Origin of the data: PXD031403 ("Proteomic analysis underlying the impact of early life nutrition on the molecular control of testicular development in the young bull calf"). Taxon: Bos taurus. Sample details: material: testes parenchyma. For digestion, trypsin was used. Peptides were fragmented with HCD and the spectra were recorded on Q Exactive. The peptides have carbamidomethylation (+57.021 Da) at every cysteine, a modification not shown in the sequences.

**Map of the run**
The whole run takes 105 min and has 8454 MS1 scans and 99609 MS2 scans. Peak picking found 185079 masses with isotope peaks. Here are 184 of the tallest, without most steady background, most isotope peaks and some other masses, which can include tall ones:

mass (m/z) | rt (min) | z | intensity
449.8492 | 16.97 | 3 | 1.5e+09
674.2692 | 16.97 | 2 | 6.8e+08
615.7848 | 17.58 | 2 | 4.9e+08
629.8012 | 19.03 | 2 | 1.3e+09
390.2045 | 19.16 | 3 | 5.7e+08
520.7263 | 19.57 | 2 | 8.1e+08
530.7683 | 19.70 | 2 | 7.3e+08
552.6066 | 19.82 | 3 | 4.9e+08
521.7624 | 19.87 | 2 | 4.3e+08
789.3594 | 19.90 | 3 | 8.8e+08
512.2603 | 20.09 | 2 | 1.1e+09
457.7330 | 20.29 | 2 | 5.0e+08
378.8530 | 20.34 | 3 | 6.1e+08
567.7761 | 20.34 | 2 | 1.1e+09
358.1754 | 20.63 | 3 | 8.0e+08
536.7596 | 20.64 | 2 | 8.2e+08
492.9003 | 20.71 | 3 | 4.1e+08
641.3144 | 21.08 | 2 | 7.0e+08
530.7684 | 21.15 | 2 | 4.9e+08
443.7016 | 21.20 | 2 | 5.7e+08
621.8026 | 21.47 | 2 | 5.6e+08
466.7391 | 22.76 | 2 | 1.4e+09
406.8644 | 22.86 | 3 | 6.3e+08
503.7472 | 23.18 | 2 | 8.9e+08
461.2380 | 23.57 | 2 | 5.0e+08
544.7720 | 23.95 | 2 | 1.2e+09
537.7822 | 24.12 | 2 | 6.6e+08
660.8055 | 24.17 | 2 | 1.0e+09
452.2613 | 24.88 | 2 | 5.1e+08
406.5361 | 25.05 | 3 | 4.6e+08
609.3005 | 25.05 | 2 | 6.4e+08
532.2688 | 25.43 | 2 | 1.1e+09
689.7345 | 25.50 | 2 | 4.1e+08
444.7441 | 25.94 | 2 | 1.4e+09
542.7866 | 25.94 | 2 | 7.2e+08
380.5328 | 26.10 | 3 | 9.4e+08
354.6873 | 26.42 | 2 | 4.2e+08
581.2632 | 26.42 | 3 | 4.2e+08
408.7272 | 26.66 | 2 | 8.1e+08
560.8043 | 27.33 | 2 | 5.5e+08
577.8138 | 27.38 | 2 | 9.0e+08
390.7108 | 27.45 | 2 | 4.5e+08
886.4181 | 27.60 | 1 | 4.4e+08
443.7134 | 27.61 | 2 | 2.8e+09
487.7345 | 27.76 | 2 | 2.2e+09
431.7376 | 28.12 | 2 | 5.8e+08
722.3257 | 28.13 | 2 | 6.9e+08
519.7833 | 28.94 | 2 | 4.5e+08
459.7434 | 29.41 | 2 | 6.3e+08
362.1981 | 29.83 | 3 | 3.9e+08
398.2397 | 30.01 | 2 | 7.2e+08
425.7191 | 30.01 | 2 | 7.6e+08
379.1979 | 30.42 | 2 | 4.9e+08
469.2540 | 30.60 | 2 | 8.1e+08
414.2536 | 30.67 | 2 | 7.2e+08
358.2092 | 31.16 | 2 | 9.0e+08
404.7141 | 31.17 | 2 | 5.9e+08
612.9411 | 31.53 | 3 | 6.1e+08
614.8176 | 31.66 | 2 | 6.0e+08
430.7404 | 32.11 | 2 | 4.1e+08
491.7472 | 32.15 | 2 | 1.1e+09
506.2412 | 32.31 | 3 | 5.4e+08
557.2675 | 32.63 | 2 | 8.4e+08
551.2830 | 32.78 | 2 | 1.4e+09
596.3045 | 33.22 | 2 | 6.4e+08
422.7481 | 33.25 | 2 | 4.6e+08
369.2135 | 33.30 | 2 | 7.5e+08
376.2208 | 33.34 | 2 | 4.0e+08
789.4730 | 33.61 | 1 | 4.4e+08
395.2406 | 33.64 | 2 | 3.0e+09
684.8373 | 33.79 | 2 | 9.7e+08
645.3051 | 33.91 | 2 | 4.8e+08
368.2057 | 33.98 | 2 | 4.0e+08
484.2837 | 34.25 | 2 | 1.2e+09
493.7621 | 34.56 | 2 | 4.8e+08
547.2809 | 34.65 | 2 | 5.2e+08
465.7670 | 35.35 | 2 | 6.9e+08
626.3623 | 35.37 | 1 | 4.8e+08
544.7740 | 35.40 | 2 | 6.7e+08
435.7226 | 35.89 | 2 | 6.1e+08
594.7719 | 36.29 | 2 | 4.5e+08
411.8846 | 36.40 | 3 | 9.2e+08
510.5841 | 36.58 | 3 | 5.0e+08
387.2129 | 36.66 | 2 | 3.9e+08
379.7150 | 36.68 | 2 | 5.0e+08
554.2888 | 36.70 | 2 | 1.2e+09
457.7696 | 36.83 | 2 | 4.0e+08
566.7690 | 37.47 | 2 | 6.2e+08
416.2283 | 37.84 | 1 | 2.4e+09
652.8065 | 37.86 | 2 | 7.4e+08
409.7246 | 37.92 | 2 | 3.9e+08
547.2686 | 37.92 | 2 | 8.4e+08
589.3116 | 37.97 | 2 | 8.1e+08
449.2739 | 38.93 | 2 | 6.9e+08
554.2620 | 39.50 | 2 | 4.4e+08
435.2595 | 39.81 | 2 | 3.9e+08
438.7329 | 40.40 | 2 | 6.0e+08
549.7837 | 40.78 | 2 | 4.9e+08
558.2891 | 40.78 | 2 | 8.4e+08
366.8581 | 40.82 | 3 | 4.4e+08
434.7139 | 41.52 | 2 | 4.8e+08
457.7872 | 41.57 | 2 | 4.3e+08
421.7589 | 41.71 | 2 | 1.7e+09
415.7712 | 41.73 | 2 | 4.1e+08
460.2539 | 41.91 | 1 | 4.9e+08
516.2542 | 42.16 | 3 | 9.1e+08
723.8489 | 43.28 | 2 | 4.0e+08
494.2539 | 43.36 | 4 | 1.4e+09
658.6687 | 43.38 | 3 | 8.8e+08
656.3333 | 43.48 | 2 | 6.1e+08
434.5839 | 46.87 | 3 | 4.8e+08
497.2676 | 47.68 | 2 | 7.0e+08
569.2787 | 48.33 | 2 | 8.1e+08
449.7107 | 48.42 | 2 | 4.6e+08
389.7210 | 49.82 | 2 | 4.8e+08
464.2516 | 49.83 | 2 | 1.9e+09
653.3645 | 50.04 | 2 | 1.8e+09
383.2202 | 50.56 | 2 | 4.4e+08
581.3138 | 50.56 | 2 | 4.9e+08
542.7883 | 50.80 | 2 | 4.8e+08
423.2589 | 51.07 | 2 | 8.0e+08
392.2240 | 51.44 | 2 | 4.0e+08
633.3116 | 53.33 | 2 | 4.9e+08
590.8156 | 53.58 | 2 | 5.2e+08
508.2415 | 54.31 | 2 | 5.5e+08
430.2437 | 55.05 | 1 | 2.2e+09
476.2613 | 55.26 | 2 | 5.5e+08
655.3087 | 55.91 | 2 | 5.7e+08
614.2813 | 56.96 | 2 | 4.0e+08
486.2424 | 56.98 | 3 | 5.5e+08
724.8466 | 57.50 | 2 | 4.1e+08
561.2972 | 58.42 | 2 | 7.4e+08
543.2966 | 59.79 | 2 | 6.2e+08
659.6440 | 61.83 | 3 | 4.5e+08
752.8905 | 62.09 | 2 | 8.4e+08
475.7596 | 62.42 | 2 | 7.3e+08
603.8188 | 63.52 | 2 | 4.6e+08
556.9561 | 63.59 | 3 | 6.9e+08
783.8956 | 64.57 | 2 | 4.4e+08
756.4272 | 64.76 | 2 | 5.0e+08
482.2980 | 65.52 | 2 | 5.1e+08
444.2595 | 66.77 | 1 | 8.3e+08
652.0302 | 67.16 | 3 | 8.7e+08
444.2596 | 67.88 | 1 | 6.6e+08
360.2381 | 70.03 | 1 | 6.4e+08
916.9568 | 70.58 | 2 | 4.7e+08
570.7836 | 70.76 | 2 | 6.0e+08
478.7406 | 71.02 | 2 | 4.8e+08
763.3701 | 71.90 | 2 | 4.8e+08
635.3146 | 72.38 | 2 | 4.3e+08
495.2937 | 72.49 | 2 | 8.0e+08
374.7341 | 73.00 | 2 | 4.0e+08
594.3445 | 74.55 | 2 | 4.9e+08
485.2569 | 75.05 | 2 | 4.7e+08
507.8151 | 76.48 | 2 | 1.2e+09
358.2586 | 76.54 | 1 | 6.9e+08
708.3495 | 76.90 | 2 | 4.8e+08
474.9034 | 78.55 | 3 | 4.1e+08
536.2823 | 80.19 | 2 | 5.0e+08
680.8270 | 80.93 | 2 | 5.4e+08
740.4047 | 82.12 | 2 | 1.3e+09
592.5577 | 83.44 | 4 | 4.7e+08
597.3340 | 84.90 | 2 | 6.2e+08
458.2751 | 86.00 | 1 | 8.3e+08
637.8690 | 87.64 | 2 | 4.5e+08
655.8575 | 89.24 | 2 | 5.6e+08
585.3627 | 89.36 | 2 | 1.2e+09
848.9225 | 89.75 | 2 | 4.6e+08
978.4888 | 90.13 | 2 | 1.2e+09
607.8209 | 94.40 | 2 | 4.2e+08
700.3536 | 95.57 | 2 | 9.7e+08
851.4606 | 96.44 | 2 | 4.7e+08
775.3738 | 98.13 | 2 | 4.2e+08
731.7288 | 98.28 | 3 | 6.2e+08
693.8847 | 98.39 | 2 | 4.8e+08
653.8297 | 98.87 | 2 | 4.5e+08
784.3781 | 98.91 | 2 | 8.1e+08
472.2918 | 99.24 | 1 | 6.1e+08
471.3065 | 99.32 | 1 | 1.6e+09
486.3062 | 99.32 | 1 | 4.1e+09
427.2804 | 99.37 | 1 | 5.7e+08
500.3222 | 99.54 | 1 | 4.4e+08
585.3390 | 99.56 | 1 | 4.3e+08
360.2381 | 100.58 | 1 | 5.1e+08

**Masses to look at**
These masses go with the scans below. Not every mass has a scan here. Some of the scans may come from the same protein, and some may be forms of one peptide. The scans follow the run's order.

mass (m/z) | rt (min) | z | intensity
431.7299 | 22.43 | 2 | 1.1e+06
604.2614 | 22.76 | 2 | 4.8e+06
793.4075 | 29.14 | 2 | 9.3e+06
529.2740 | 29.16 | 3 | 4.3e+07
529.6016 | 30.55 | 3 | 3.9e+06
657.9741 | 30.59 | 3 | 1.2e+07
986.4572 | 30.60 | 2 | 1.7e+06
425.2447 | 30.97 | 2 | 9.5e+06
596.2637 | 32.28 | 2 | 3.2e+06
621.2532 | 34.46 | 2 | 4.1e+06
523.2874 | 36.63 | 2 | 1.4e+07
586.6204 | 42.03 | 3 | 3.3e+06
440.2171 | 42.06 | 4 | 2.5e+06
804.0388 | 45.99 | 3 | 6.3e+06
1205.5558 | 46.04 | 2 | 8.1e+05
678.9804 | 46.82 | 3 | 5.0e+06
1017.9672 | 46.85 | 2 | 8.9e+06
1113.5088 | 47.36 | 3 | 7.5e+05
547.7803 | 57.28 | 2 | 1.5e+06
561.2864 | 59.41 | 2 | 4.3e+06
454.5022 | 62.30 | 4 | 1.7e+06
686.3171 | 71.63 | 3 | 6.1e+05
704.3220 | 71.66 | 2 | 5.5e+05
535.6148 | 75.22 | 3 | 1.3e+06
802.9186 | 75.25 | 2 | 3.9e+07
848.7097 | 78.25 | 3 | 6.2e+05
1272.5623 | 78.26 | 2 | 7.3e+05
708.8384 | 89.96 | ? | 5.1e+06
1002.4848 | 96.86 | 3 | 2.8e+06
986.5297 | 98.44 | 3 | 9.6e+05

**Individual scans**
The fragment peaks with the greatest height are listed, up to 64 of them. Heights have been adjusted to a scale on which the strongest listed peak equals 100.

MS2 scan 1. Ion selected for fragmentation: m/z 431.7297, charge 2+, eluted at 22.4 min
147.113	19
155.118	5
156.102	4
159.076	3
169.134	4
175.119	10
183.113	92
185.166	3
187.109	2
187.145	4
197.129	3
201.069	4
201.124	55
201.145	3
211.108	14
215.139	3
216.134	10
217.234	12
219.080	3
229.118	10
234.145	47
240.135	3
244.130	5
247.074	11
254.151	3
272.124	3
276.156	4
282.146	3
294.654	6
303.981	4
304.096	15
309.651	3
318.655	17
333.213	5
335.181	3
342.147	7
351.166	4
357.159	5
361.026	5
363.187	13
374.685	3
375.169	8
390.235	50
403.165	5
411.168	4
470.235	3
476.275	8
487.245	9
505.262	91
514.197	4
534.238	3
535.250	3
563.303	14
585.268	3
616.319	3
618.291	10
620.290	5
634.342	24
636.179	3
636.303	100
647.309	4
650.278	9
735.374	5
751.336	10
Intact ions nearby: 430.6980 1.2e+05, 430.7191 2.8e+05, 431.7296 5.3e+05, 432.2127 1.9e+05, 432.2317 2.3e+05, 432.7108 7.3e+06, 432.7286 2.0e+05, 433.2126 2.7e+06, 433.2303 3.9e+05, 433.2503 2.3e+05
Ion assignments:
mz,ion
147.11,y(1)
201.12,a(2)
211.11,b(2)-H2O
229.12,b(2)
276.16,y(2)
282.15,b(3)-H2O
363.19,y(3)
476.28,y(4)
563.30,y(5)
634.34,y(6)
Sequence: EVASLSEK
ID confidence: 0.99
From: Family with sequence similarity 114 member A1 (FAM114A1, A0A3Q1NHI6)
Probable second peptide in the scan: EVMDGVSK/2 at m/z 432.71, with y(2) 234.15, y(3) 333.21, y(4) 390.24, y(5) 505.26, y(6) 636.30, y(7) 735.37

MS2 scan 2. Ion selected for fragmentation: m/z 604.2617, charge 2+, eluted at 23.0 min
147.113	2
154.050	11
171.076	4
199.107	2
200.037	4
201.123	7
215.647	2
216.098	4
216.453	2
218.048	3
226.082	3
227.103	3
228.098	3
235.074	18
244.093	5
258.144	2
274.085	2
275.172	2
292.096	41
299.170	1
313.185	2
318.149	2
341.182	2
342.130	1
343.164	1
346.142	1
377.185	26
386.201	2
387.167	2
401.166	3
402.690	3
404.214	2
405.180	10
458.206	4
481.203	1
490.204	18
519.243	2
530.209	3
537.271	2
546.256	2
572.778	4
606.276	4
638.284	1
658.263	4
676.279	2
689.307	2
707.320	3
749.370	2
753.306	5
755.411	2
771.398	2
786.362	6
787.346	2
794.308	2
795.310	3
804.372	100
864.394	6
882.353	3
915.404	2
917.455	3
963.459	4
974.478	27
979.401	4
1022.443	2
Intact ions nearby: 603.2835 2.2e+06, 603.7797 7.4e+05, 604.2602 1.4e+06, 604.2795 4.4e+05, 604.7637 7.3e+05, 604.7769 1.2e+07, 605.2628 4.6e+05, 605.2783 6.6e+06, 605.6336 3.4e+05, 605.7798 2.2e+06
Ion assignments:
mz,ion
147.11,y(1)
201.12,a(2)
458.21,y(9)-CH4SO 2+
481.20,y(9)-H2O 2+
490.20,y(9) 2+
638.28,y(6)
689.31,y(7)-CH4SO
753.31,y(7)
882.35,y(8)
915.40,y(9)-CH4SO
979.40,y(9)
Sequence: DIPEDSADM[Oxidation]AK
ID confidence: 0.90
From: Bifunctional purine biosynthesis protein ATIC (ATIC, Q0VCK0)
Probable second peptide in the scan: SM[Oxidation]GLPTSDEQK/2 at m/z 604.78, with b(2) 235.07, y(2) 275.17, b(3) 292.10, y(3) 404.21, b(4) 405.18, y(4) 519.24, y(5) 606.28, y(6) 707.32, y(7) 804.37, y(8) 917.46, y(9) 974.48

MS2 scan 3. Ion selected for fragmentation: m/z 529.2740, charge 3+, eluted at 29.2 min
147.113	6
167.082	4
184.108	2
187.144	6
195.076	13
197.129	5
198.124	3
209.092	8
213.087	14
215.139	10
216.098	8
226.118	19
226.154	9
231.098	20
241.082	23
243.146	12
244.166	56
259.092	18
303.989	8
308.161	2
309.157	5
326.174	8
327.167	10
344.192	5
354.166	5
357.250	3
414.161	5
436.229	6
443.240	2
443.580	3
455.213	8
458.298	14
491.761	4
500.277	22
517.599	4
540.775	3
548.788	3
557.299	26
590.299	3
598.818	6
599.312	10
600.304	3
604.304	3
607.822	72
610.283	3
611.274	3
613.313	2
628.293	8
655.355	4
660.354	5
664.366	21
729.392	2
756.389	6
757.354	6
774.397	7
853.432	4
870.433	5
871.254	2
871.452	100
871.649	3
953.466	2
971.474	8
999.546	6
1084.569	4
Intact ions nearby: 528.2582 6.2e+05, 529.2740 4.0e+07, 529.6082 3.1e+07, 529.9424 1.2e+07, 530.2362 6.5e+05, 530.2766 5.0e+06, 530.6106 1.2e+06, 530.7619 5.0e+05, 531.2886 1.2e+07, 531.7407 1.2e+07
Ion assignments:
mz,ion
147.11,y(1)
187.14,int IT-CO
197.13,int IT-H2O
215.14,int IT
216.10,int TN
226.15,y(2)-H2O
231.10,a(2)
241.08,b(2)-H2O
243.15,int NK
244.17,y(2)
259.09,b(2)
344.19,int TNK
354.17,b(3)-H2O
357.25,y(3)
414.16,int PNSD
436.23,y(8) 2+
455.21,b(4)-H2O
458.30,y(4)
491.76,y(9)-NH3 2+
500.28,y(9) 2+
548.79,y(10)-NH3 2+
557.30,y(10) 2+
598.82,y(11)-H2O 2+
599.31,y(11)-NH3 2+
607.82,y(11) 2+
628.29,int PNSDTL
655.36,y(12)-H2O 2+
660.35,y(6)
664.37,y(12) 2+
756.39,y(7)-H2O
774.40,y(7)
871.45,y(8)
999.55,y(9)
Sequence: EEITNKPNSDTLPK
ID confidence: 0.99
From: Family with sequence similarity 114 member A1 (FAM114A1, A0A3Q1NHI6)

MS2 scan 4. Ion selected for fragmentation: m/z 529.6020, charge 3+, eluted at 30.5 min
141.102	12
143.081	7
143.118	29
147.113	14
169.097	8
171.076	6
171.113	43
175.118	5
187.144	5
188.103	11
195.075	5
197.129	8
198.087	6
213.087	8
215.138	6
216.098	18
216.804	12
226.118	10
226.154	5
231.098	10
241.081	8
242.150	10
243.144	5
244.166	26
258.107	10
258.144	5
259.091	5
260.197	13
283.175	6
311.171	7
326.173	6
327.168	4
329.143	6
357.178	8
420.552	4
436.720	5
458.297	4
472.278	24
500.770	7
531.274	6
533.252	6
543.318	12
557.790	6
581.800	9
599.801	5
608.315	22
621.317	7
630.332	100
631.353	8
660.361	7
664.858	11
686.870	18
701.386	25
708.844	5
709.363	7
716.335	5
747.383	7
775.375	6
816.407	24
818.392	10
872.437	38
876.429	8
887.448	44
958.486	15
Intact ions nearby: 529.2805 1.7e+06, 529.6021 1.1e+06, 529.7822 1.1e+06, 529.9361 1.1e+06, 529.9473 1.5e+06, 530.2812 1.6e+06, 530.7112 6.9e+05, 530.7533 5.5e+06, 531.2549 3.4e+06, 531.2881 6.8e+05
Compared with scan 3, the neutral mass is about 0.98 Da heavier. Shared peaks include scan 3's b(2), y(1), y(2), y(4) and y(6). Shifted by that mass, divided by the ion's charge: scan 3's y(7) to 775.38, y(8) to 872.44, y(8) 2+ to 436.72, y(9) 2+ to 500.77, y(10) 2+ to 557.79.
Ion assignments:
mz,ion
147.11,y(1)
226.15,y(2)-H2O
231.10,a(2)
241.08,b(2)-H2O
244.17,y(2)
259.09,b(2)
436.72,y(8) 2+
458.30,y(4)
500.77,y(9) 2+
557.79,y(10) 2+
599.80,y(11)-NH3 2+
608.32,y(11) 2+
660.36,y(6)
664.86,y(12) 2+
775.38,y(7)
872.44,y(8)
Sequence: EEITNKPN[Deamidated]SDTLPK
ID confidence: 0.98
From: Family with sequence similarity 114 member A1 (FAM114A1, A0A3Q1NHI6)

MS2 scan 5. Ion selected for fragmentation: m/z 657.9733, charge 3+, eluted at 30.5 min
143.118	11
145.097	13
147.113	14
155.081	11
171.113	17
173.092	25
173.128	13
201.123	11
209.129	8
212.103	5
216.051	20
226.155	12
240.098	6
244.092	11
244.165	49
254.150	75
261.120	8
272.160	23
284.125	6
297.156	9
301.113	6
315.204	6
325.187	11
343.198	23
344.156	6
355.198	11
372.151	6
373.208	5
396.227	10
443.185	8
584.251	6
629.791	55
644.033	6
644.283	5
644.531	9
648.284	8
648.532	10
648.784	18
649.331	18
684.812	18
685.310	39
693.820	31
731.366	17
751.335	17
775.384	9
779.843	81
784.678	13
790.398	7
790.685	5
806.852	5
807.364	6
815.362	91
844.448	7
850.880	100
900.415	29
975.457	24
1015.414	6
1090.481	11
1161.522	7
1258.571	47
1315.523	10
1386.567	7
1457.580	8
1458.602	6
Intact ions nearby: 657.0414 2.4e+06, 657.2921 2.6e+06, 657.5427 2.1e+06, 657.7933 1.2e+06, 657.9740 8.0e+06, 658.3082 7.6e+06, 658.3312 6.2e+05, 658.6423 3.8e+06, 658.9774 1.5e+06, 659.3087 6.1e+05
Ion assignments:
mz,ion
143.12,int VA-CO
145.10,a(2)
147.11,y(1)
155.08,b(2)-H2O
171.11,int VA
173.09,b(2)
173.13,int TV-CO
201.12,int TV
226.16,y(2)-H2O
244.09,int DQ
244.17,y(2)
254.15,b(3)-H2O
272.16,b(3)
284.13,int PAD
297.16,int QPA
301.11,int GDQ
315.20,a(4)
325.19,b(4)-H2O
343.20,b(4)
355.20,y(3)-H2O
372.15,int AGDQ
373.21,y(3)
396.23,b(5)-H2O
629.79,y(11) 2+
684.81,y(12)-H2O 2+
685.31,y(12)-NH3 2+
693.82,y(12) 2+
751.34,y(13) 2+
775.38,y(6)
779.84,y(14) 2+
806.85,y(15)-NH3 2+
815.36,y(15) 2+
850.88,y(16) 2+
900.42,y(17) 2+
975.46,y(8)
1090.48,y(9)
1161.52,y(10)
1258.57,y(11)
Sequence: ATVAAGDQPADAEMRDEPK
ID confidence: 0.99
From: Peptidyl-prolyl cis-trans isomerase FKBP4 (FKBP4, Q9TRY0)

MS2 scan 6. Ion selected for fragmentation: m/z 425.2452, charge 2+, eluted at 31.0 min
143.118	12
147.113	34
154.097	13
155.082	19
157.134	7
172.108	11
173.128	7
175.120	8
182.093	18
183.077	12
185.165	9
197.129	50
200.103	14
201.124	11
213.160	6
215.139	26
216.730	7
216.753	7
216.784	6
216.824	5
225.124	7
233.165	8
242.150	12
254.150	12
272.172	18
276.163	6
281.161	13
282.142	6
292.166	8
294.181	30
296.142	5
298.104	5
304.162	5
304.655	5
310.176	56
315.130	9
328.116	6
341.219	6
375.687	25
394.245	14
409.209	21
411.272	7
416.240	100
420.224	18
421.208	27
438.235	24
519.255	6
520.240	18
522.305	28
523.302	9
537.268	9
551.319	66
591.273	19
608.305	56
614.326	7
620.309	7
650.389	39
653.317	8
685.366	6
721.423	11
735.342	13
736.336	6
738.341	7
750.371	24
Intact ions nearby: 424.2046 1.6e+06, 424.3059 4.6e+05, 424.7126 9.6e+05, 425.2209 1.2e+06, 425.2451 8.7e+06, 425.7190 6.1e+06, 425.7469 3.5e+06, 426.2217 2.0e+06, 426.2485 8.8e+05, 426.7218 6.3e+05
Ion assignments:
mz,ion
147.11,y(1)
172.11,a(2)
182.09,b(2)-H2O
183.08,b(2)-NH3
185.17,int VL-CO
200.10,b(2)
213.16,int VL
242.15,int LQ
276.16,y(4) 2+
281.16,b(3)-H2O
282.14,b(3)-NH3
292.17,y(2)-H2O
310.18,y(2)
341.22,int VLQ
394.25,b(4)-H2O
416.24,precursor-H2O 2+
420.22,y(3)-H2O
421.21,y(3)-NH3
438.24,y(3)
522.31,b(5)-H2O
551.32,y(4)
650.39,y(5)
685.37,b(6)-H2O
721.42,y(6)
Sequence: QAVLQYK
ID confidence: 0.99
From: Peptidyl-prolyl cis-trans isomerase FKBP4 (FKBP4, Q9TRY0)

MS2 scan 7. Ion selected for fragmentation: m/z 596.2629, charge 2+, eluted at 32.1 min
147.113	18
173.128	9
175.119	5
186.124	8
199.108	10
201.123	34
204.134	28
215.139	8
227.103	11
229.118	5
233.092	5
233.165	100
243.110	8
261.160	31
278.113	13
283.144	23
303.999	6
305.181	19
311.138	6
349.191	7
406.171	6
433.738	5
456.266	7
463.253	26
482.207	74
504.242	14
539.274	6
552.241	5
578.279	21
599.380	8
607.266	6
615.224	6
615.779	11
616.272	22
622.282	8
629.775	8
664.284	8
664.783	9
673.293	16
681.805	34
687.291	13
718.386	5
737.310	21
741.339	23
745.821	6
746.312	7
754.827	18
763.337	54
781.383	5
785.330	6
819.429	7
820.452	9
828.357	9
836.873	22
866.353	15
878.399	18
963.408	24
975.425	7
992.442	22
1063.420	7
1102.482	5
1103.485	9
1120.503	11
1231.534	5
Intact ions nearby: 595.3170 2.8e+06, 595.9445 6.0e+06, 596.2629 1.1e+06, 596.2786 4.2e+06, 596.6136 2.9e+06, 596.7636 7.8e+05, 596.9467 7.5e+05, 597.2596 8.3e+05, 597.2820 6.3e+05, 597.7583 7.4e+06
Relative to scan 2, this peptide measures about 16.00 Da lighter. Shared peaks include that scan's y(1). Moved by the same mass, divided by the ion's charge: that scan's y(6) to 622.28, y(7) to 737.31, y(8) to 866.35, y(9) to 963.41, y(9) 2+ to 482.21.
Ion assignments:
mz,ion
147.11,y(1)
201.12,a(2)
229.12,b(2)
349.19,y(3)
482.21,y(9) 2+
615.22,int PEDSAD
622.28,y(6)
737.31,y(7)
866.35,y(8)
963.41,y(9)
Sequence: DIPEDSADMAK
ID confidence: 0.99
From: Bifunctional purine biosynthesis protein ATIC (ATIC, Q0VCK0)

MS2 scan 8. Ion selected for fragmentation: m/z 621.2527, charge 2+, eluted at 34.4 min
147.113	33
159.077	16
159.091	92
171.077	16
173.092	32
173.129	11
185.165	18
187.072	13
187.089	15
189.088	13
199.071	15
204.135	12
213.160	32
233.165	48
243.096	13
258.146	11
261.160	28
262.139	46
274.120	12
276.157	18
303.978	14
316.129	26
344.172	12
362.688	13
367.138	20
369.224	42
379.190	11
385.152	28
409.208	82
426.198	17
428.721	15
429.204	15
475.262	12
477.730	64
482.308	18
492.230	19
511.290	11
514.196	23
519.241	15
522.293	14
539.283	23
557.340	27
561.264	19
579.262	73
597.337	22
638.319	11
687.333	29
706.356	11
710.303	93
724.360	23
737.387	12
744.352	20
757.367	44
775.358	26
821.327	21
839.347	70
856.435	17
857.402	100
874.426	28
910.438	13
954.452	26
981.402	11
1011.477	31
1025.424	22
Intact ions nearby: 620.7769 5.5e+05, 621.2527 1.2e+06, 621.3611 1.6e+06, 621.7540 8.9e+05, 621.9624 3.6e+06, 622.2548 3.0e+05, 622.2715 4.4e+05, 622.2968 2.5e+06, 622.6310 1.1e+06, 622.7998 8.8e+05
Ion assignments:
mz,ion
147.11,y(1)
159.09,Imm-W
189.09,a(2)
199.07,b(2)-H2O
258.15,y(2)-H2O
276.16,y(2)
385.15,b(3)-H2O
492.23,y(4)
514.20,b(4)-H2O
579.26,y(5)
710.30,y(6)
821.33,y(7)-H2O
839.35,y(7)
1025.42,y(8)
Sequence: ESWEMSSEEK
ID confidence: 0.99
From: Peptidyl-prolyl cis-trans isomerase FKBP4 (FKBP4, Q9TRY0)

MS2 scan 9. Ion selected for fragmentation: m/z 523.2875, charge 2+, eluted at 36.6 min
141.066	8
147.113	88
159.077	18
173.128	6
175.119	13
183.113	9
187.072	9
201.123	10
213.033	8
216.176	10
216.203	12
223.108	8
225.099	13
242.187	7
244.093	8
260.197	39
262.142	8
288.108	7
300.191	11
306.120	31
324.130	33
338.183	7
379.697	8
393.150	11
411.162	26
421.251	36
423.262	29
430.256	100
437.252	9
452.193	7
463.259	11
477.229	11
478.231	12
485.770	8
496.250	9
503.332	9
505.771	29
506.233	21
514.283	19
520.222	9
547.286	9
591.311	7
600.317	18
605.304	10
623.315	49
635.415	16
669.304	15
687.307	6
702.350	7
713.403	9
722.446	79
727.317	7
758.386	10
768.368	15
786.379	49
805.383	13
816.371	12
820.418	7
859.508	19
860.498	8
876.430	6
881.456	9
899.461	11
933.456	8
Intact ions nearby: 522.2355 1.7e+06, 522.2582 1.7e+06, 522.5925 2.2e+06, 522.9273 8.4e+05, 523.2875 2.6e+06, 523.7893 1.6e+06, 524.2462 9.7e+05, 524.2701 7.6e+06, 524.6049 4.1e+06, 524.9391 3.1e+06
Ion assignments:
mz,ion
147.11,y(1)
159.08,a(2)
173.13,int SI-CO
183.11,int SI-H2O
187.07,b(2)
201.12,int SI
225.10,int HS
242.19,y(2)-H2O
260.20,y(2)
300.19,int SIV
306.12,b(3)-H2O
324.13,b(3)
338.18,int HSI
393.15,b(4)-H2O
411.16,b(4)
421.25,y(7)-H2O 2+
423.26,y(3)
430.26,y(7) 2+
437.25,int HSIV
463.26,int SIVY
485.77,y(8)-H2O 2+
506.23,b(5)-H2O
514.28,precursor-H2O 2+
605.30,b(6)-H2O
623.32,b(6)
635.42,y(5)
722.45,y(6)
758.39,a(7)
768.37,b(7)-H2O
786.38,b(7)
859.51,y(7)
881.46,b(8)-H2O
899.46,b(8)
Sequence: GEHSIVYLK
ID confidence: 0.99
From: Peptidyl-prolyl cis-trans isomerase FKBP4 (FKBP4, Q9TRY0)

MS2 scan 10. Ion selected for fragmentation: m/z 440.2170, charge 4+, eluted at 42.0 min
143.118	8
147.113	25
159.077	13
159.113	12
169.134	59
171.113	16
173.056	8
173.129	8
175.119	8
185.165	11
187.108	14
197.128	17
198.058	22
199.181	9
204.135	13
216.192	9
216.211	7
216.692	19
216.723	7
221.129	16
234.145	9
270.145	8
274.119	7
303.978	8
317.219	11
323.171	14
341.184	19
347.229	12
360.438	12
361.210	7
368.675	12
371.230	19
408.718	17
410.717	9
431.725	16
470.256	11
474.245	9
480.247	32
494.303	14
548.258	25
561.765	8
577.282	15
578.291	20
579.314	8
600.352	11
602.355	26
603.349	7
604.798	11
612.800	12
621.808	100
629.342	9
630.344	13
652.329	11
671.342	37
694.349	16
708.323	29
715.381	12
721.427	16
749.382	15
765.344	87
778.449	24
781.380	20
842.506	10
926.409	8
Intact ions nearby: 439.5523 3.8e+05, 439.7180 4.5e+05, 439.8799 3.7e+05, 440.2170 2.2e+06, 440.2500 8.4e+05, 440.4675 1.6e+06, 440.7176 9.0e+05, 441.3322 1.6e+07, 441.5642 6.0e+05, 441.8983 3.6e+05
Ion assignments:
mz,ion
147.11,y(1)
159.11,y(3) 2+
173.06,b(2)
187.11,y(2)-NH3
204.14,y(2)
317.22,y(3)
360.44,y(13) 4+
361.21,y(6)-H2O 2+
470.26,y(8) 2+
480.25,y(13) 3+
578.29,y(10) 2+
612.80,y(11)-H2O 2+
621.81,y(11) 2+
671.34,y(12) 2+
Sequence: DGFPVSSEAERHELGK
ID confidence: 0.99
From: Endoplasmic reticulum-Golgi intermediate compartment protein 3 (ERGIC3, Q5EAE0)

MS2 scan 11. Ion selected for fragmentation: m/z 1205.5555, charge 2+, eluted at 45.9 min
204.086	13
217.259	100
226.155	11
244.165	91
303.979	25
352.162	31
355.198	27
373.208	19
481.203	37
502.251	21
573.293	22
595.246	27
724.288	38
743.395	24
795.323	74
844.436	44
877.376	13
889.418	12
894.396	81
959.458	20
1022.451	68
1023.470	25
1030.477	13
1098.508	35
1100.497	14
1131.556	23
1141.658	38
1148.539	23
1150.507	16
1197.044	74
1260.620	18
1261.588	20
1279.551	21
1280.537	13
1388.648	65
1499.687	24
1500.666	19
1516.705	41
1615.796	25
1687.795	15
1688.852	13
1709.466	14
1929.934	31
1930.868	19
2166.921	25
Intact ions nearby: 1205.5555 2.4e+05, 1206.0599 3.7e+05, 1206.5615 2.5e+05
Ion assignments:
mz,ion
226.16,y(2)-H2O
244.17,y(2)
352.16,b(3)
355.20,y(3)-H2O
373.21,y(3)
481.20,b(4)
502.25,y(4)
573.29,y(5)
595.25,b(5)
724.29,b(6)
743.40,y(7)
795.32,b(7)
844.44,y(8)
877.38,b(8)-NH3
894.40,b(8)
959.46,y(9)
1022.45,b(9)
1098.51,y(21) 2+
1131.56,y(11)
1150.51,b(11)
1197.04,precursor-NH3 2+
1279.55,b(12)
1388.65,y(14)
1499.69,y(15)-NH3
1516.71,y(15)
1615.80,y(16)
2166.92,b(21)
Sequence: DVHENEAVQGAETADTGLAEEPK
ID confidence: 0.99
From: Family with sequence similarity 114 member A1 (FAM114A1, A0A3Q1NHI6)

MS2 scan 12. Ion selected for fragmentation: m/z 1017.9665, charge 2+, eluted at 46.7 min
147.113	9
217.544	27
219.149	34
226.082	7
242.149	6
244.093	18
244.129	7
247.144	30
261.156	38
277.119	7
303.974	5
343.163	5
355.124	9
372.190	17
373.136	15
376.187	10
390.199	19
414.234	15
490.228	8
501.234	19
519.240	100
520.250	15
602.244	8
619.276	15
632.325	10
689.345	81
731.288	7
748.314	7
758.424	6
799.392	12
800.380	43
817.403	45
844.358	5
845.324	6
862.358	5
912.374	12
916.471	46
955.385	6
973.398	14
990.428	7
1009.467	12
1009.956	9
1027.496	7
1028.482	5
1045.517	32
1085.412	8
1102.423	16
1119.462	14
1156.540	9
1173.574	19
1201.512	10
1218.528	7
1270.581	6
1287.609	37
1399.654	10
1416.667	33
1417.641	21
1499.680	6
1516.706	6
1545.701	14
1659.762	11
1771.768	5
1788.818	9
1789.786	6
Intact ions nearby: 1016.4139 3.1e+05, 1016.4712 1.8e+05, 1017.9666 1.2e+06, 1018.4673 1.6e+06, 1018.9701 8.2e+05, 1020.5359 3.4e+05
Ion assignments:
mz,ion
147.11,y(1)
219.15,a(2)
226.08,int EN-H2O
244.09,int EN
244.13,y(2)-NH3
247.14,b(2)
261.16,y(2)
277.12,int FE
355.12,int ENE-H2O
372.19,y(3)-H2O
373.14,int ENE
376.19,b(3)
390.20,y(3)
490.23,b(4)
501.23,y(4)-H2O
519.24,y(4)
602.24,b(5)-NH3
619.28,b(5)
632.33,y(5)
689.35,y(6)
731.29,b(6)-NH3
748.31,b(6)
799.39,y(7)-H2O
800.38,y(7)-NH3
817.40,y(7)
844.36,b(7)-H2O
845.32,b(7)-NH3
862.36,b(7)
916.47,y(8)
973.40,b(8)-NH3
990.43,b(8)
1009.47,precursor-NH3 2+
1027.50,y(9)-H2O
1028.48,y(9)-NH3
1045.52,y(9)
1102.42,b(9)-NH3
1119.46,b(9)
1156.54,y(10)-NH3
1173.57,y(10)
1201.51,b(10)-NH3
1218.53,b(10)
1270.58,y(11)-NH3
1287.61,y(11)
1416.67,y(12)
1499.68,b(13)-NH3
1516.71,b(13)
1545.70,y(13)
1659.76,y(14)
1771.77,y(15)-NH3
Sequence: VFENEENQEVQGIEENK
ID confidence: 0.99
From: Family with sequence similarity 114 member A1 (FAM114A1, A0A3Q1NHI6)

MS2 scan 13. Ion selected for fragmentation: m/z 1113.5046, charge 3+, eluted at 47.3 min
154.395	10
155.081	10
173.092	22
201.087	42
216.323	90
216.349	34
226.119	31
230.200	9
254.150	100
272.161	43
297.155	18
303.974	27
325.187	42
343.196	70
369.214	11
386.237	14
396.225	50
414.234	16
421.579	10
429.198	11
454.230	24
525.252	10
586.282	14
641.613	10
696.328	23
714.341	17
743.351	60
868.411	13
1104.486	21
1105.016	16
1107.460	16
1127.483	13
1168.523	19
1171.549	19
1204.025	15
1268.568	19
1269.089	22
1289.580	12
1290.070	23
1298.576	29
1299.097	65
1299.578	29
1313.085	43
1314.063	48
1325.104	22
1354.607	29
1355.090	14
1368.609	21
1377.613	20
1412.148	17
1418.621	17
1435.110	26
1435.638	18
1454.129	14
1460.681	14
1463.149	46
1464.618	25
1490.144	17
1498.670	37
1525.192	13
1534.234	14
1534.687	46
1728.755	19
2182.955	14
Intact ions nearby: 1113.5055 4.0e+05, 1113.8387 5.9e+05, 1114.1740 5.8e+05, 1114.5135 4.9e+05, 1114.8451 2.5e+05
Compared with scan 5, the neutral mass is about 1366.59 Da heavier. Shared peaks include scan 5's b(2), b(3) and b(4). Moved by the same mass, divided by the ion's charge: that scan's y(11) 2+ to 1313.09 (y(25) 2+ here), y(14) 2+ to 1463.15 (y(28) 2+ here), y(15) 2+ to 1498.67 (y(29) 2+ here).
Ion assignments:
mz,ion
155.08,b(2)-H2O
173.09,b(2)
201.09,y(2)-H2O
226.12,int QP
254.15,b(3)-H2O
272.16,b(3)
297.16,int QPA
325.19,b(4)-H2O
343.20,b(4)
386.24,a(5)
396.23,b(5)-H2O
414.23,b(5)
429.20,int VEAE
454.23,int PQVE
586.28,b(7)
696.33,b(8)-H2O
714.34,b(8)
743.35,y(7)
1127.48,y(21)-NH3 2+
1168.52,b(23)-H2O 2+
1171.55,y(22) 2+
1289.58,b(26)-H2O 2+
1290.07,b(26)-NH3 2+
1298.58,b(26) 2+
1313.09,y(25) 2+
1368.61,y(14)-NH3
1454.13,y(28)-H2O 2+
1460.68,b(29) 2+
1463.15,y(28) 2+
1490.14,y(29)-NH3 2+
1498.67,y(29) 2+
1525.19,b(30) 2+
1728.76,b(17)
Sequence: ATVAAGDQPADAEMRDEPKN[Deamidated]DVAGGQPQVEAEA
ID confidence: 0.50
Other possibilities: ATVAAGDQPADAEMRDEPKNDVAGGQ[Deamidated]PQVEAEA, probability 0.35; another sequence or form, probability 0.15
Same sequence; the site is what is uncertain.
From: Peptidyl-prolyl cis-trans isomerase FKBP4 (FKBP4, Q9TRY0)

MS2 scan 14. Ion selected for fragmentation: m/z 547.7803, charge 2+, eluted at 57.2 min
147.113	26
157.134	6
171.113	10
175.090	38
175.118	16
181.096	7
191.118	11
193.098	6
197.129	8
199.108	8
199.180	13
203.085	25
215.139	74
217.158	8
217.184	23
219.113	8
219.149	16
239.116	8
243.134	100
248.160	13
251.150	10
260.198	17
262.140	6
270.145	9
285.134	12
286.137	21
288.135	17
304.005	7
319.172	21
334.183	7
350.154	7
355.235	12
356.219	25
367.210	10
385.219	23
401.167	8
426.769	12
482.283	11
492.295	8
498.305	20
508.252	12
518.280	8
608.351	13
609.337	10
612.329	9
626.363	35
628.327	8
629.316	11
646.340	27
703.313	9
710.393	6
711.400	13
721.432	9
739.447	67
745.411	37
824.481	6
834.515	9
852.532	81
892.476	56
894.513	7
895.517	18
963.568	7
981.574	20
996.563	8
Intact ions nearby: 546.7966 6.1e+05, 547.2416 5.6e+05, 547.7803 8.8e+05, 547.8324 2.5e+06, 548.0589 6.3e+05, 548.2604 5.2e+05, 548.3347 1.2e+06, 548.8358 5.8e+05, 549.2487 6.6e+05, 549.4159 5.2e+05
Ion assignments: nothing assigned
Sequence: unknown
Part of the spectrum fits: LEILQIHTK/2 at m/z 547.83, with y(1) 147.11, b(2) 243.13, y(2) 248.16, b(3) 356.22, y(3) 385.22, y(4) 498.31, y(5) 626.36, y(6) 739.45, y(7) 852.53, y(8) 981.57

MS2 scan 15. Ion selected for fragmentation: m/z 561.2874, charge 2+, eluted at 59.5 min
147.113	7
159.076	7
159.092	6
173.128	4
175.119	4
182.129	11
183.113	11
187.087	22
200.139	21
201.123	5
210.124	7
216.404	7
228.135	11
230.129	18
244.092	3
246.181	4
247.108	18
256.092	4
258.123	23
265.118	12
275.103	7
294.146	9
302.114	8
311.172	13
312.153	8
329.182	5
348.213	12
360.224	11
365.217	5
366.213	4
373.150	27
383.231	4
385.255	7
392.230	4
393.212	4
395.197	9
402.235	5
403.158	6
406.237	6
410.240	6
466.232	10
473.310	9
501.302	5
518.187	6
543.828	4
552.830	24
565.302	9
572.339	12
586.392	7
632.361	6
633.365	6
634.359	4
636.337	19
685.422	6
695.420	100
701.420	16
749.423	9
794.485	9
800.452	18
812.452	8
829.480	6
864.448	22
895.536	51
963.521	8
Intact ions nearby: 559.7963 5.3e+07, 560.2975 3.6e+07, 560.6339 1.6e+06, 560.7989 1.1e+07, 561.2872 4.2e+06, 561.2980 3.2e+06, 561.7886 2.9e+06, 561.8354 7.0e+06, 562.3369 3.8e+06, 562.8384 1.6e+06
Ion assignments:
mz,ion
147.11,y(1)
159.09,Imm-W
230.13,a(2)
258.12,b(2)
294.15,y(2)
366.21,y(7)-H2O 2+
373.15,b(3)
395.20,y(3)
402.24,y(4)-CH4SO
466.23,y(4)
501.30,y(5)-CH4SO
565.30,y(5)
572.34,y(6)-CH4SO
636.34,y(6)
685.42,y(7)-CH4SO
749.42,y(7)
800.45,y(8)-CH4SO
864.45,y(8)
Sequence: AWDIAVATM[Oxidation]K
ID confidence: 0.99
From: Peptidyl-prolyl cis-trans isomerase FKBP4 (FKBP4, Q9TRY0)
Probable second peptide in the scan: EYQDLLNVK/2 at m/z 561.30, with y(2) 246.18, y(3) 360.22, y(4) 473.31, y(5) 586.39, y(6) 701.42, y(7) 829.48

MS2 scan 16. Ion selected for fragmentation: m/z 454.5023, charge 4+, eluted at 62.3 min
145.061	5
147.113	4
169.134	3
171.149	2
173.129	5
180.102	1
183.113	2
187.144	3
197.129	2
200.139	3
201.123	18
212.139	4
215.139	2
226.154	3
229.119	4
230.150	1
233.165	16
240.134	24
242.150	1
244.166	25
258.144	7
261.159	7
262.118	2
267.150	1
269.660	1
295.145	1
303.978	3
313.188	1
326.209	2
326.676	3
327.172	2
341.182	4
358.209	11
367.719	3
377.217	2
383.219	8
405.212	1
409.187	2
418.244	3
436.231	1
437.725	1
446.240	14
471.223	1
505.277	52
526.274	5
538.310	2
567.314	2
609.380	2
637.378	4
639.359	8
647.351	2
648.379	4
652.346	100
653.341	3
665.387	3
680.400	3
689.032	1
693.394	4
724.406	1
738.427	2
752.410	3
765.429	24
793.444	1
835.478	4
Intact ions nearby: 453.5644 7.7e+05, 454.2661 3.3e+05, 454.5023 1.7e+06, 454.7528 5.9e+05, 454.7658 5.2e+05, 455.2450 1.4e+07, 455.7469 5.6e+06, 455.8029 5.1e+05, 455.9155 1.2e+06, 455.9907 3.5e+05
Ion assignments:
mz,ion
147.11,y(1)
201.12,a(2)
229.12,b(2)
258.14,y(3)-NH3
418.24,y(9) 2+
526.27,y(6)
639.36,y(7)
738.43,y(8)
835.48,y(9)
Sequence: DLDPARVNVPVIGGHAGK
ID confidence: 0.90
From: Malate dehydrogenase, mitochondrial (MDH2, Q32LG3)
Probable second peptide in the scan: GSLFFNPK/2 at m/z 455.24, with b(2) 145.06, y(2) 244.17, y(3) 358.21, b(4) 405.21, y(4) 505.28, y(5) 652.35, y(6) 765.43

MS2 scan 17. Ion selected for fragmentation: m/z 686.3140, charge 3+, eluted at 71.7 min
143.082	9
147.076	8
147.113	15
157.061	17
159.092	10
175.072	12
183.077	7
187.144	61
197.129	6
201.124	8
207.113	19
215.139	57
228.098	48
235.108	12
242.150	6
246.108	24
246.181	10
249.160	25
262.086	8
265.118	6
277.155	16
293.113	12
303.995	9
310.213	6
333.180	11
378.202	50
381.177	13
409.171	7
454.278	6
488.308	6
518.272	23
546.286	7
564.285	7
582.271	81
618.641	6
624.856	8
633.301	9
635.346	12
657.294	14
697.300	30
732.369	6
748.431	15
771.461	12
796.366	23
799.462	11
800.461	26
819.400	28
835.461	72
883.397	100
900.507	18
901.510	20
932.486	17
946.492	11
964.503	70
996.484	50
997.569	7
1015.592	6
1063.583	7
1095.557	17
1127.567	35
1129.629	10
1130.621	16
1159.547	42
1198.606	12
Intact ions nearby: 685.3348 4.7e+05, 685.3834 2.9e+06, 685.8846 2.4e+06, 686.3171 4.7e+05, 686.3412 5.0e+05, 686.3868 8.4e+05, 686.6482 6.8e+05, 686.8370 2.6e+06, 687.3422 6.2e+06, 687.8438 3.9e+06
Ion assignments: nothing assigned
Sequence: no confident match

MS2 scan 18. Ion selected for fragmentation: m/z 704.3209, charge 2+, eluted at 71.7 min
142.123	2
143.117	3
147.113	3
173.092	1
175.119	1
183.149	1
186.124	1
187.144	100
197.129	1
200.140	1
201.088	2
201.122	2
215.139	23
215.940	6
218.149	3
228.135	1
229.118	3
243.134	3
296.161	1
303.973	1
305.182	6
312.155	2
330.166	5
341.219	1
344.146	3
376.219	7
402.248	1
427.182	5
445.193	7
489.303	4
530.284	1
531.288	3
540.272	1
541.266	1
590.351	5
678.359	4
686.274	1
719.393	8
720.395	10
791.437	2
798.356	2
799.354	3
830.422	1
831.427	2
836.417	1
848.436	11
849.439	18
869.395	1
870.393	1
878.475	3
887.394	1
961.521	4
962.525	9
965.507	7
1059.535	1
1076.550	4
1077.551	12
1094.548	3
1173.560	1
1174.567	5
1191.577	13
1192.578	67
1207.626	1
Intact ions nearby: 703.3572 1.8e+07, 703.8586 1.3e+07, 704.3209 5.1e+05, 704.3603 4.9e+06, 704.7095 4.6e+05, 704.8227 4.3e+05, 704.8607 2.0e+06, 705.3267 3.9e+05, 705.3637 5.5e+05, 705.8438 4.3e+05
Ion assignments: nothing assigned
Sequence: unidentified

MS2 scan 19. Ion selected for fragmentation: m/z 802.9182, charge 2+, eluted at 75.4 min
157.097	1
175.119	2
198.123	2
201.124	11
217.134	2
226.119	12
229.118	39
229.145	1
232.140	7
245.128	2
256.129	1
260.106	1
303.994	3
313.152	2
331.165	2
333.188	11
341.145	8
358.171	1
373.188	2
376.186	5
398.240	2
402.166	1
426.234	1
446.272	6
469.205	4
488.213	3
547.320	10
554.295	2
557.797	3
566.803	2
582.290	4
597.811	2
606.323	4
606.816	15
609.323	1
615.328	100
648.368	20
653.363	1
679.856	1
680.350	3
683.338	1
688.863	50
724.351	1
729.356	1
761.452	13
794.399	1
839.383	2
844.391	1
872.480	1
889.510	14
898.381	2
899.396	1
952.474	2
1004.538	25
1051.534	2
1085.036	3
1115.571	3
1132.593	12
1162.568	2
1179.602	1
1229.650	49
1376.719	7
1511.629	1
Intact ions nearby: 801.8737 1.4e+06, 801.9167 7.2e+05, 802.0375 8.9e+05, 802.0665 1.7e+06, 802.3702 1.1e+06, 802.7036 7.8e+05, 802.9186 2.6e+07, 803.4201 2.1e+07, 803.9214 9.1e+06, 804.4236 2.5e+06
Ion assignments:
mz,ion
175.12,y(1)
198.12,int PQ-CO
201.12,a(2)
217.13,int FP-CO
226.12,int PQ
229.12,b(2)
232.14,y(2)
245.13,int FP
333.19,y(3)
341.15,int PQD
373.19,int FPQ
376.19,b(3)
446.27,y(4)
469.21,int PQDQ
488.21,int FPQD
547.32,y(5)
557.80,y(10)-H2O 2+
566.80,y(10) 2+
582.29,int PQDQL
606.32,y(11)-H2O 2+
606.82,y(11)-NH3 2+
615.33,y(11) 2+
648.37,y(6)
679.86,y(12)-H2O 2+
680.35,y(12)-NH3 2+
683.34,int PQDQLT
688.86,y(12) 2+
761.45,y(7)
794.40,precursor-NH3 2+
844.39,b(7)
872.48,y(8)-NH3
889.51,y(8)
1004.54,y(9)
1115.57,y(10)-NH3
1132.59,y(10)
1229.65,y(11)
1376.72,y(12)
Sequence: VEFPQDQLTTLTGR
ID confidence: 0.99
From: Malate dehydrogenase, mitochondrial (MDH2, Q32LG3)

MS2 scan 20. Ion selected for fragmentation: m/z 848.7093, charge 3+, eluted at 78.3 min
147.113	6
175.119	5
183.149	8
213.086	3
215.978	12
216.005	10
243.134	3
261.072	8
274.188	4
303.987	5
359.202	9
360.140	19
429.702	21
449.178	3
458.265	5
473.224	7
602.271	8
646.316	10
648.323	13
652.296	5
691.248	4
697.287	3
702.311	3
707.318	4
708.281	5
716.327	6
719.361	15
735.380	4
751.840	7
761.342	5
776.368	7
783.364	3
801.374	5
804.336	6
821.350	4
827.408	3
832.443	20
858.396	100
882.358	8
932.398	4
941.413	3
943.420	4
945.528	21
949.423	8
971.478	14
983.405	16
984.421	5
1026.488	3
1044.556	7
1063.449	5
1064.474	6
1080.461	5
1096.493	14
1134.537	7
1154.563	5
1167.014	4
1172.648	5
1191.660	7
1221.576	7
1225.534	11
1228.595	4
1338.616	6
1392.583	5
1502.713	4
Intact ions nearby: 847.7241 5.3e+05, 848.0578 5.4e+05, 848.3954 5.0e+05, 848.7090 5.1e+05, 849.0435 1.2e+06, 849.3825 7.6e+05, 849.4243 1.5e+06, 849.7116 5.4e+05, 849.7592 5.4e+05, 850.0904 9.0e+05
Ion assignments:
mz,ion
175.12,y(1)
274.19,y(2)
429.70,y(7) 2+
449.18,b(4)
646.32,y(5)
691.25,b(6)-NH3
708.28,b(6)
761.34,y(6)
804.34,b(7)-NH3
858.40,y(7)
932.40,b(8)-NH3
949.42,b(8)
971.48,y(8)
1080.46,b(9)
1134.54,y(9)
1221.58,y(10)
Sequence: NGNYCVLQMDQSYIPDENEVR
ID confidence: 0.99
From: Bifunctional purine biosynthesis protein ATIC (ATIC, Q0VCK0)

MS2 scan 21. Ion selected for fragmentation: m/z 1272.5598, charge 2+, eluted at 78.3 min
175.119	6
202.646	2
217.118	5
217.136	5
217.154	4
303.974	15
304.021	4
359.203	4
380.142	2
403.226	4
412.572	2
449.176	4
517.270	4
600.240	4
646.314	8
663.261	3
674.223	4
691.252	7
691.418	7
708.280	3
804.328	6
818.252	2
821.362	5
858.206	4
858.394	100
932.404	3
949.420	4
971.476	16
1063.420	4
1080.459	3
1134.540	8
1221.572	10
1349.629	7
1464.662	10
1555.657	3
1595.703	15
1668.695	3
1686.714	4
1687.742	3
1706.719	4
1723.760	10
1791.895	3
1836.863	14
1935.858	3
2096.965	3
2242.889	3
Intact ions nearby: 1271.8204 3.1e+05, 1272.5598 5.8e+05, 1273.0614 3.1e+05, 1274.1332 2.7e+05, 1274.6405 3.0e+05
The same neutral mass as scan 20, at another charge and at about the same time. Shared peaks include scan 20's b(8), b(9), y(1), y(5), y(7), y(8), y(9) and y(10).
Ion assignments:
mz,ion
175.12,y(1)
403.23,y(3)
449.18,b(4)
517.27,y(4)
646.31,y(5)
691.25,b(6)-NH3
708.28,b(6)
804.33,b(7)-NH3
821.36,b(7)
858.39,y(7)
932.40,b(8)-NH3
949.42,b(8)
971.48,y(8)
1063.42,b(9)-NH3
1080.46,b(9)
1134.54,y(9)
1221.57,y(10)
1349.63,y(11)
1464.66,y(12)
1595.70,y(13)
1668.70,b(14)-H2O
1686.71,b(14)
1706.72,y(14)-NH3
1723.76,y(14)
1836.86,y(15)
Sequence: NGNYCVLQMDQSYIPDENEVR
ID confidence: 0.99
From: Bifunctional purine biosynthesis protein ATIC (ATIC, Q0VCK0)

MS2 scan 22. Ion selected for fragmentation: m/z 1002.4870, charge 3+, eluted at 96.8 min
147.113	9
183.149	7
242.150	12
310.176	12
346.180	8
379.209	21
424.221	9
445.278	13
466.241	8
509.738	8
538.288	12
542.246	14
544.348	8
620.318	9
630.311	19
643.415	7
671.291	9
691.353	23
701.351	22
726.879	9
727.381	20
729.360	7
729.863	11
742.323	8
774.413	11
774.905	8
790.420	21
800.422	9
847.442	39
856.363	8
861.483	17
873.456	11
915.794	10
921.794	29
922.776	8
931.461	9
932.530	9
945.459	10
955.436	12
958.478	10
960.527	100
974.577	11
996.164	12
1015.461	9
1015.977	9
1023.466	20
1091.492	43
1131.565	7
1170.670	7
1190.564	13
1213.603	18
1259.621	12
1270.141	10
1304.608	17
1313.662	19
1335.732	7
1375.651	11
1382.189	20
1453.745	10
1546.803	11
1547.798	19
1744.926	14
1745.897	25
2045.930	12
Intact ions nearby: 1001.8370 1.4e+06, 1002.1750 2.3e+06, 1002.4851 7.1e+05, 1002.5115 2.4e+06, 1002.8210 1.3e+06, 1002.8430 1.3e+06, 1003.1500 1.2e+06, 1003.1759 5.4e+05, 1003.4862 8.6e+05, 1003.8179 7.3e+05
Ion assignments:
mz,ion
147.11,y(1)
242.15,int AAV
310.18,y(2)
346.18,b(8) 2+
424.22,b(10) 2+
466.24,y(7) 2+
538.29,y(4)
542.25,int PLSED
620.32,b(7)
671.29,int PLSEDE
691.35,b(8)
701.35,y(5)
790.42,b(9)
800.42,y(6)
847.44,b(10)
931.46,y(7)
932.53,a(11)
960.53,b(11)
1023.47,y(17) 2+
1091.49,y(8)
1170.67,b(13)
1190.56,y(9)
1304.61,y(10)
1375.65,y(11)
2045.93,y(17)
Sequence: HVSPAGAAVGIPLSEDEANVCMVYDLYK
ID confidence: 0.99
From: Bifunctional purine biosynthesis protein ATIC (ATIC, Q0VCK0)

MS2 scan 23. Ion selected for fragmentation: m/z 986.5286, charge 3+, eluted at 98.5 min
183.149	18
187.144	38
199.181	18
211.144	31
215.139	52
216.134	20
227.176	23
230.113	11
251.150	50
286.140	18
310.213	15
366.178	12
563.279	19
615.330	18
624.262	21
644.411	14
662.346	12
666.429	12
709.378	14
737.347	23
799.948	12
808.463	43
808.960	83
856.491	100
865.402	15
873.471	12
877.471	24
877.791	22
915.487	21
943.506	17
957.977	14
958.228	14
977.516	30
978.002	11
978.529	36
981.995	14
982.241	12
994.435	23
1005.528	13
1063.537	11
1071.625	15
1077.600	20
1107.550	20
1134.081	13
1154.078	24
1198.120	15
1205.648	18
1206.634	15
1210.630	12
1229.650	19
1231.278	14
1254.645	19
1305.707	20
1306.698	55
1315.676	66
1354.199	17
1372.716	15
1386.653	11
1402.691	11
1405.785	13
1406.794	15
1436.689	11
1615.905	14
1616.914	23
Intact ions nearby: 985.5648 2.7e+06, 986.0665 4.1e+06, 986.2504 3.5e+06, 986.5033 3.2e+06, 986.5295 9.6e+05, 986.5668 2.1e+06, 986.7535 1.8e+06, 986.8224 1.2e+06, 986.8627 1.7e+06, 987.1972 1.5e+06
Ion assignments:
mz,ion
187.14,a(2)
215.14,b(2)
310.21,b(3)-H2O
615.33,y(11) 2+
915.49,y(16) 2+
977.52,b(17) 2+
1154.08,y(20) 2+
1210.63,y(21) 2+
1229.65,y(11)
1306.70,y(23)-H2O 2+
1315.68,y(23) 2+
Sequence: TIIPLISQ[Deamidated]CTPKVEFPQDQLTTLTGR
ID confidence: 0.70
Other possibilities: another sequence or form, probability 0.30
From: Malate dehydrogenase, mitochondrial (MDH2, Q32LG3), if the peptide is right

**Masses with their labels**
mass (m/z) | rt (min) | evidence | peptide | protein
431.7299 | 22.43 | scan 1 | EVASLSEK | FAM114A1
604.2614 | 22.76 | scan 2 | DIPEDSADM[Oxidation]AK | ATIC
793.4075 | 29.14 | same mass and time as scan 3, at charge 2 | EEITNKPNSDTLPK | FAM114A1
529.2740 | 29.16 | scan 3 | EEITNKPNSDTLPK | FAM114A1
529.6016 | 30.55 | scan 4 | EEITNKPN[Deamidated]SDTLPK | FAM114A1
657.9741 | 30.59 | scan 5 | ATVAAGDQPADAEMRDEPK | FKBP4
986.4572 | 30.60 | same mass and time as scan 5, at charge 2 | ATVAAGDQPADAEMRDEPK | FKBP4
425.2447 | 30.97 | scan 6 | QAVLQYK | FKBP4
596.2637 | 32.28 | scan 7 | DIPEDSADMAK | ATIC
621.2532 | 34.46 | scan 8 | ESWEMSSEEK | FKBP4
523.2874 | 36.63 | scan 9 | GEHSIVYLK | FKBP4
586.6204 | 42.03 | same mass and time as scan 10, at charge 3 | DGFPVSSEAERHELGK | ERGIC3
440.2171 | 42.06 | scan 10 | DGFPVSSEAERHELGK | ERGIC3
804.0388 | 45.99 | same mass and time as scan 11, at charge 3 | DVHENEAVQGAETADTGLAEEPK | FAM114A1
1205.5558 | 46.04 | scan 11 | DVHENEAVQGAETADTGLAEEPK | FAM114A1
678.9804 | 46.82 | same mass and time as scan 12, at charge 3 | VFENEENQEVQGIEENK | FAM114A1
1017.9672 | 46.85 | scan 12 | VFENEENQEVQGIEENK | FAM114A1
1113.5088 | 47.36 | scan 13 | ATVAAGDQPADAEMRDEPKN[Deamidated]DVAGGQPQVEAEA (site uncertain) | FKBP4
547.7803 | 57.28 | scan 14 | unknown | -
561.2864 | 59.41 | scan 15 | AWDIAVATM[Oxidation]K | FKBP4
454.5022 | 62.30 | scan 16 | DLDPARVNVPVIGGHAGK | MDH2
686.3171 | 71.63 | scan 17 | unknown | -
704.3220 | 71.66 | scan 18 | unknown | -
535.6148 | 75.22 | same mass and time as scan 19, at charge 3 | VEFPQDQLTTLTGR | MDH2
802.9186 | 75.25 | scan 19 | VEFPQDQLTTLTGR | MDH2
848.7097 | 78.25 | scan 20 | NGNYCVLQMDQSYIPDENEVR | ATIC
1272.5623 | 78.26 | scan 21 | NGNYCVLQMDQSYIPDENEVR | ATIC
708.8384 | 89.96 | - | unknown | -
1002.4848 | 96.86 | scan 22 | HVSPAGAAVGIPLSEDEANVCMVYDLYK | ATIC
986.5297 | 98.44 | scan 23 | TIIPLISQ[Deamidated]CTPKVEFPQDQLTTLTGR (uncertain) | MDH2, if the peptide is right

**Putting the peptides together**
- Scans 1, 3, 4, 11 and 12: 4 peptides of Family with sequence similarity 114 member A1 (FAM114A1, A0A3Q1NHI6). These scans cover residues 73-86, 109-131, 404-420 and 554-561 of its 621 residues.
- Scans 2, 7, 20, 21 and 22: 3 peptides of Bifunctional purine biosynthesis protein ATIC (ATIC, Q0VCK0). These scans cover residues 80-90, 267-294 and 359-379 of its 592 residues.
- Scans 5, 6, 8, 9, 13 and 15: 6 peptides of Peptidyl-prolyl cis-trans isomerase FKBP4 (FKBP4, Q9TRY0). These scans cover residues 89-98, 214-222, 257-266, 288-294 and 427-459 of its 459 residues.
- Scans 16 and 19: 2 peptides of Malate dehydrogenase, mitochondrial (MDH2, Q32LG3). These scans cover residues 186-203 and 216-229 of its 338 residues. Scan 23 may belong here too.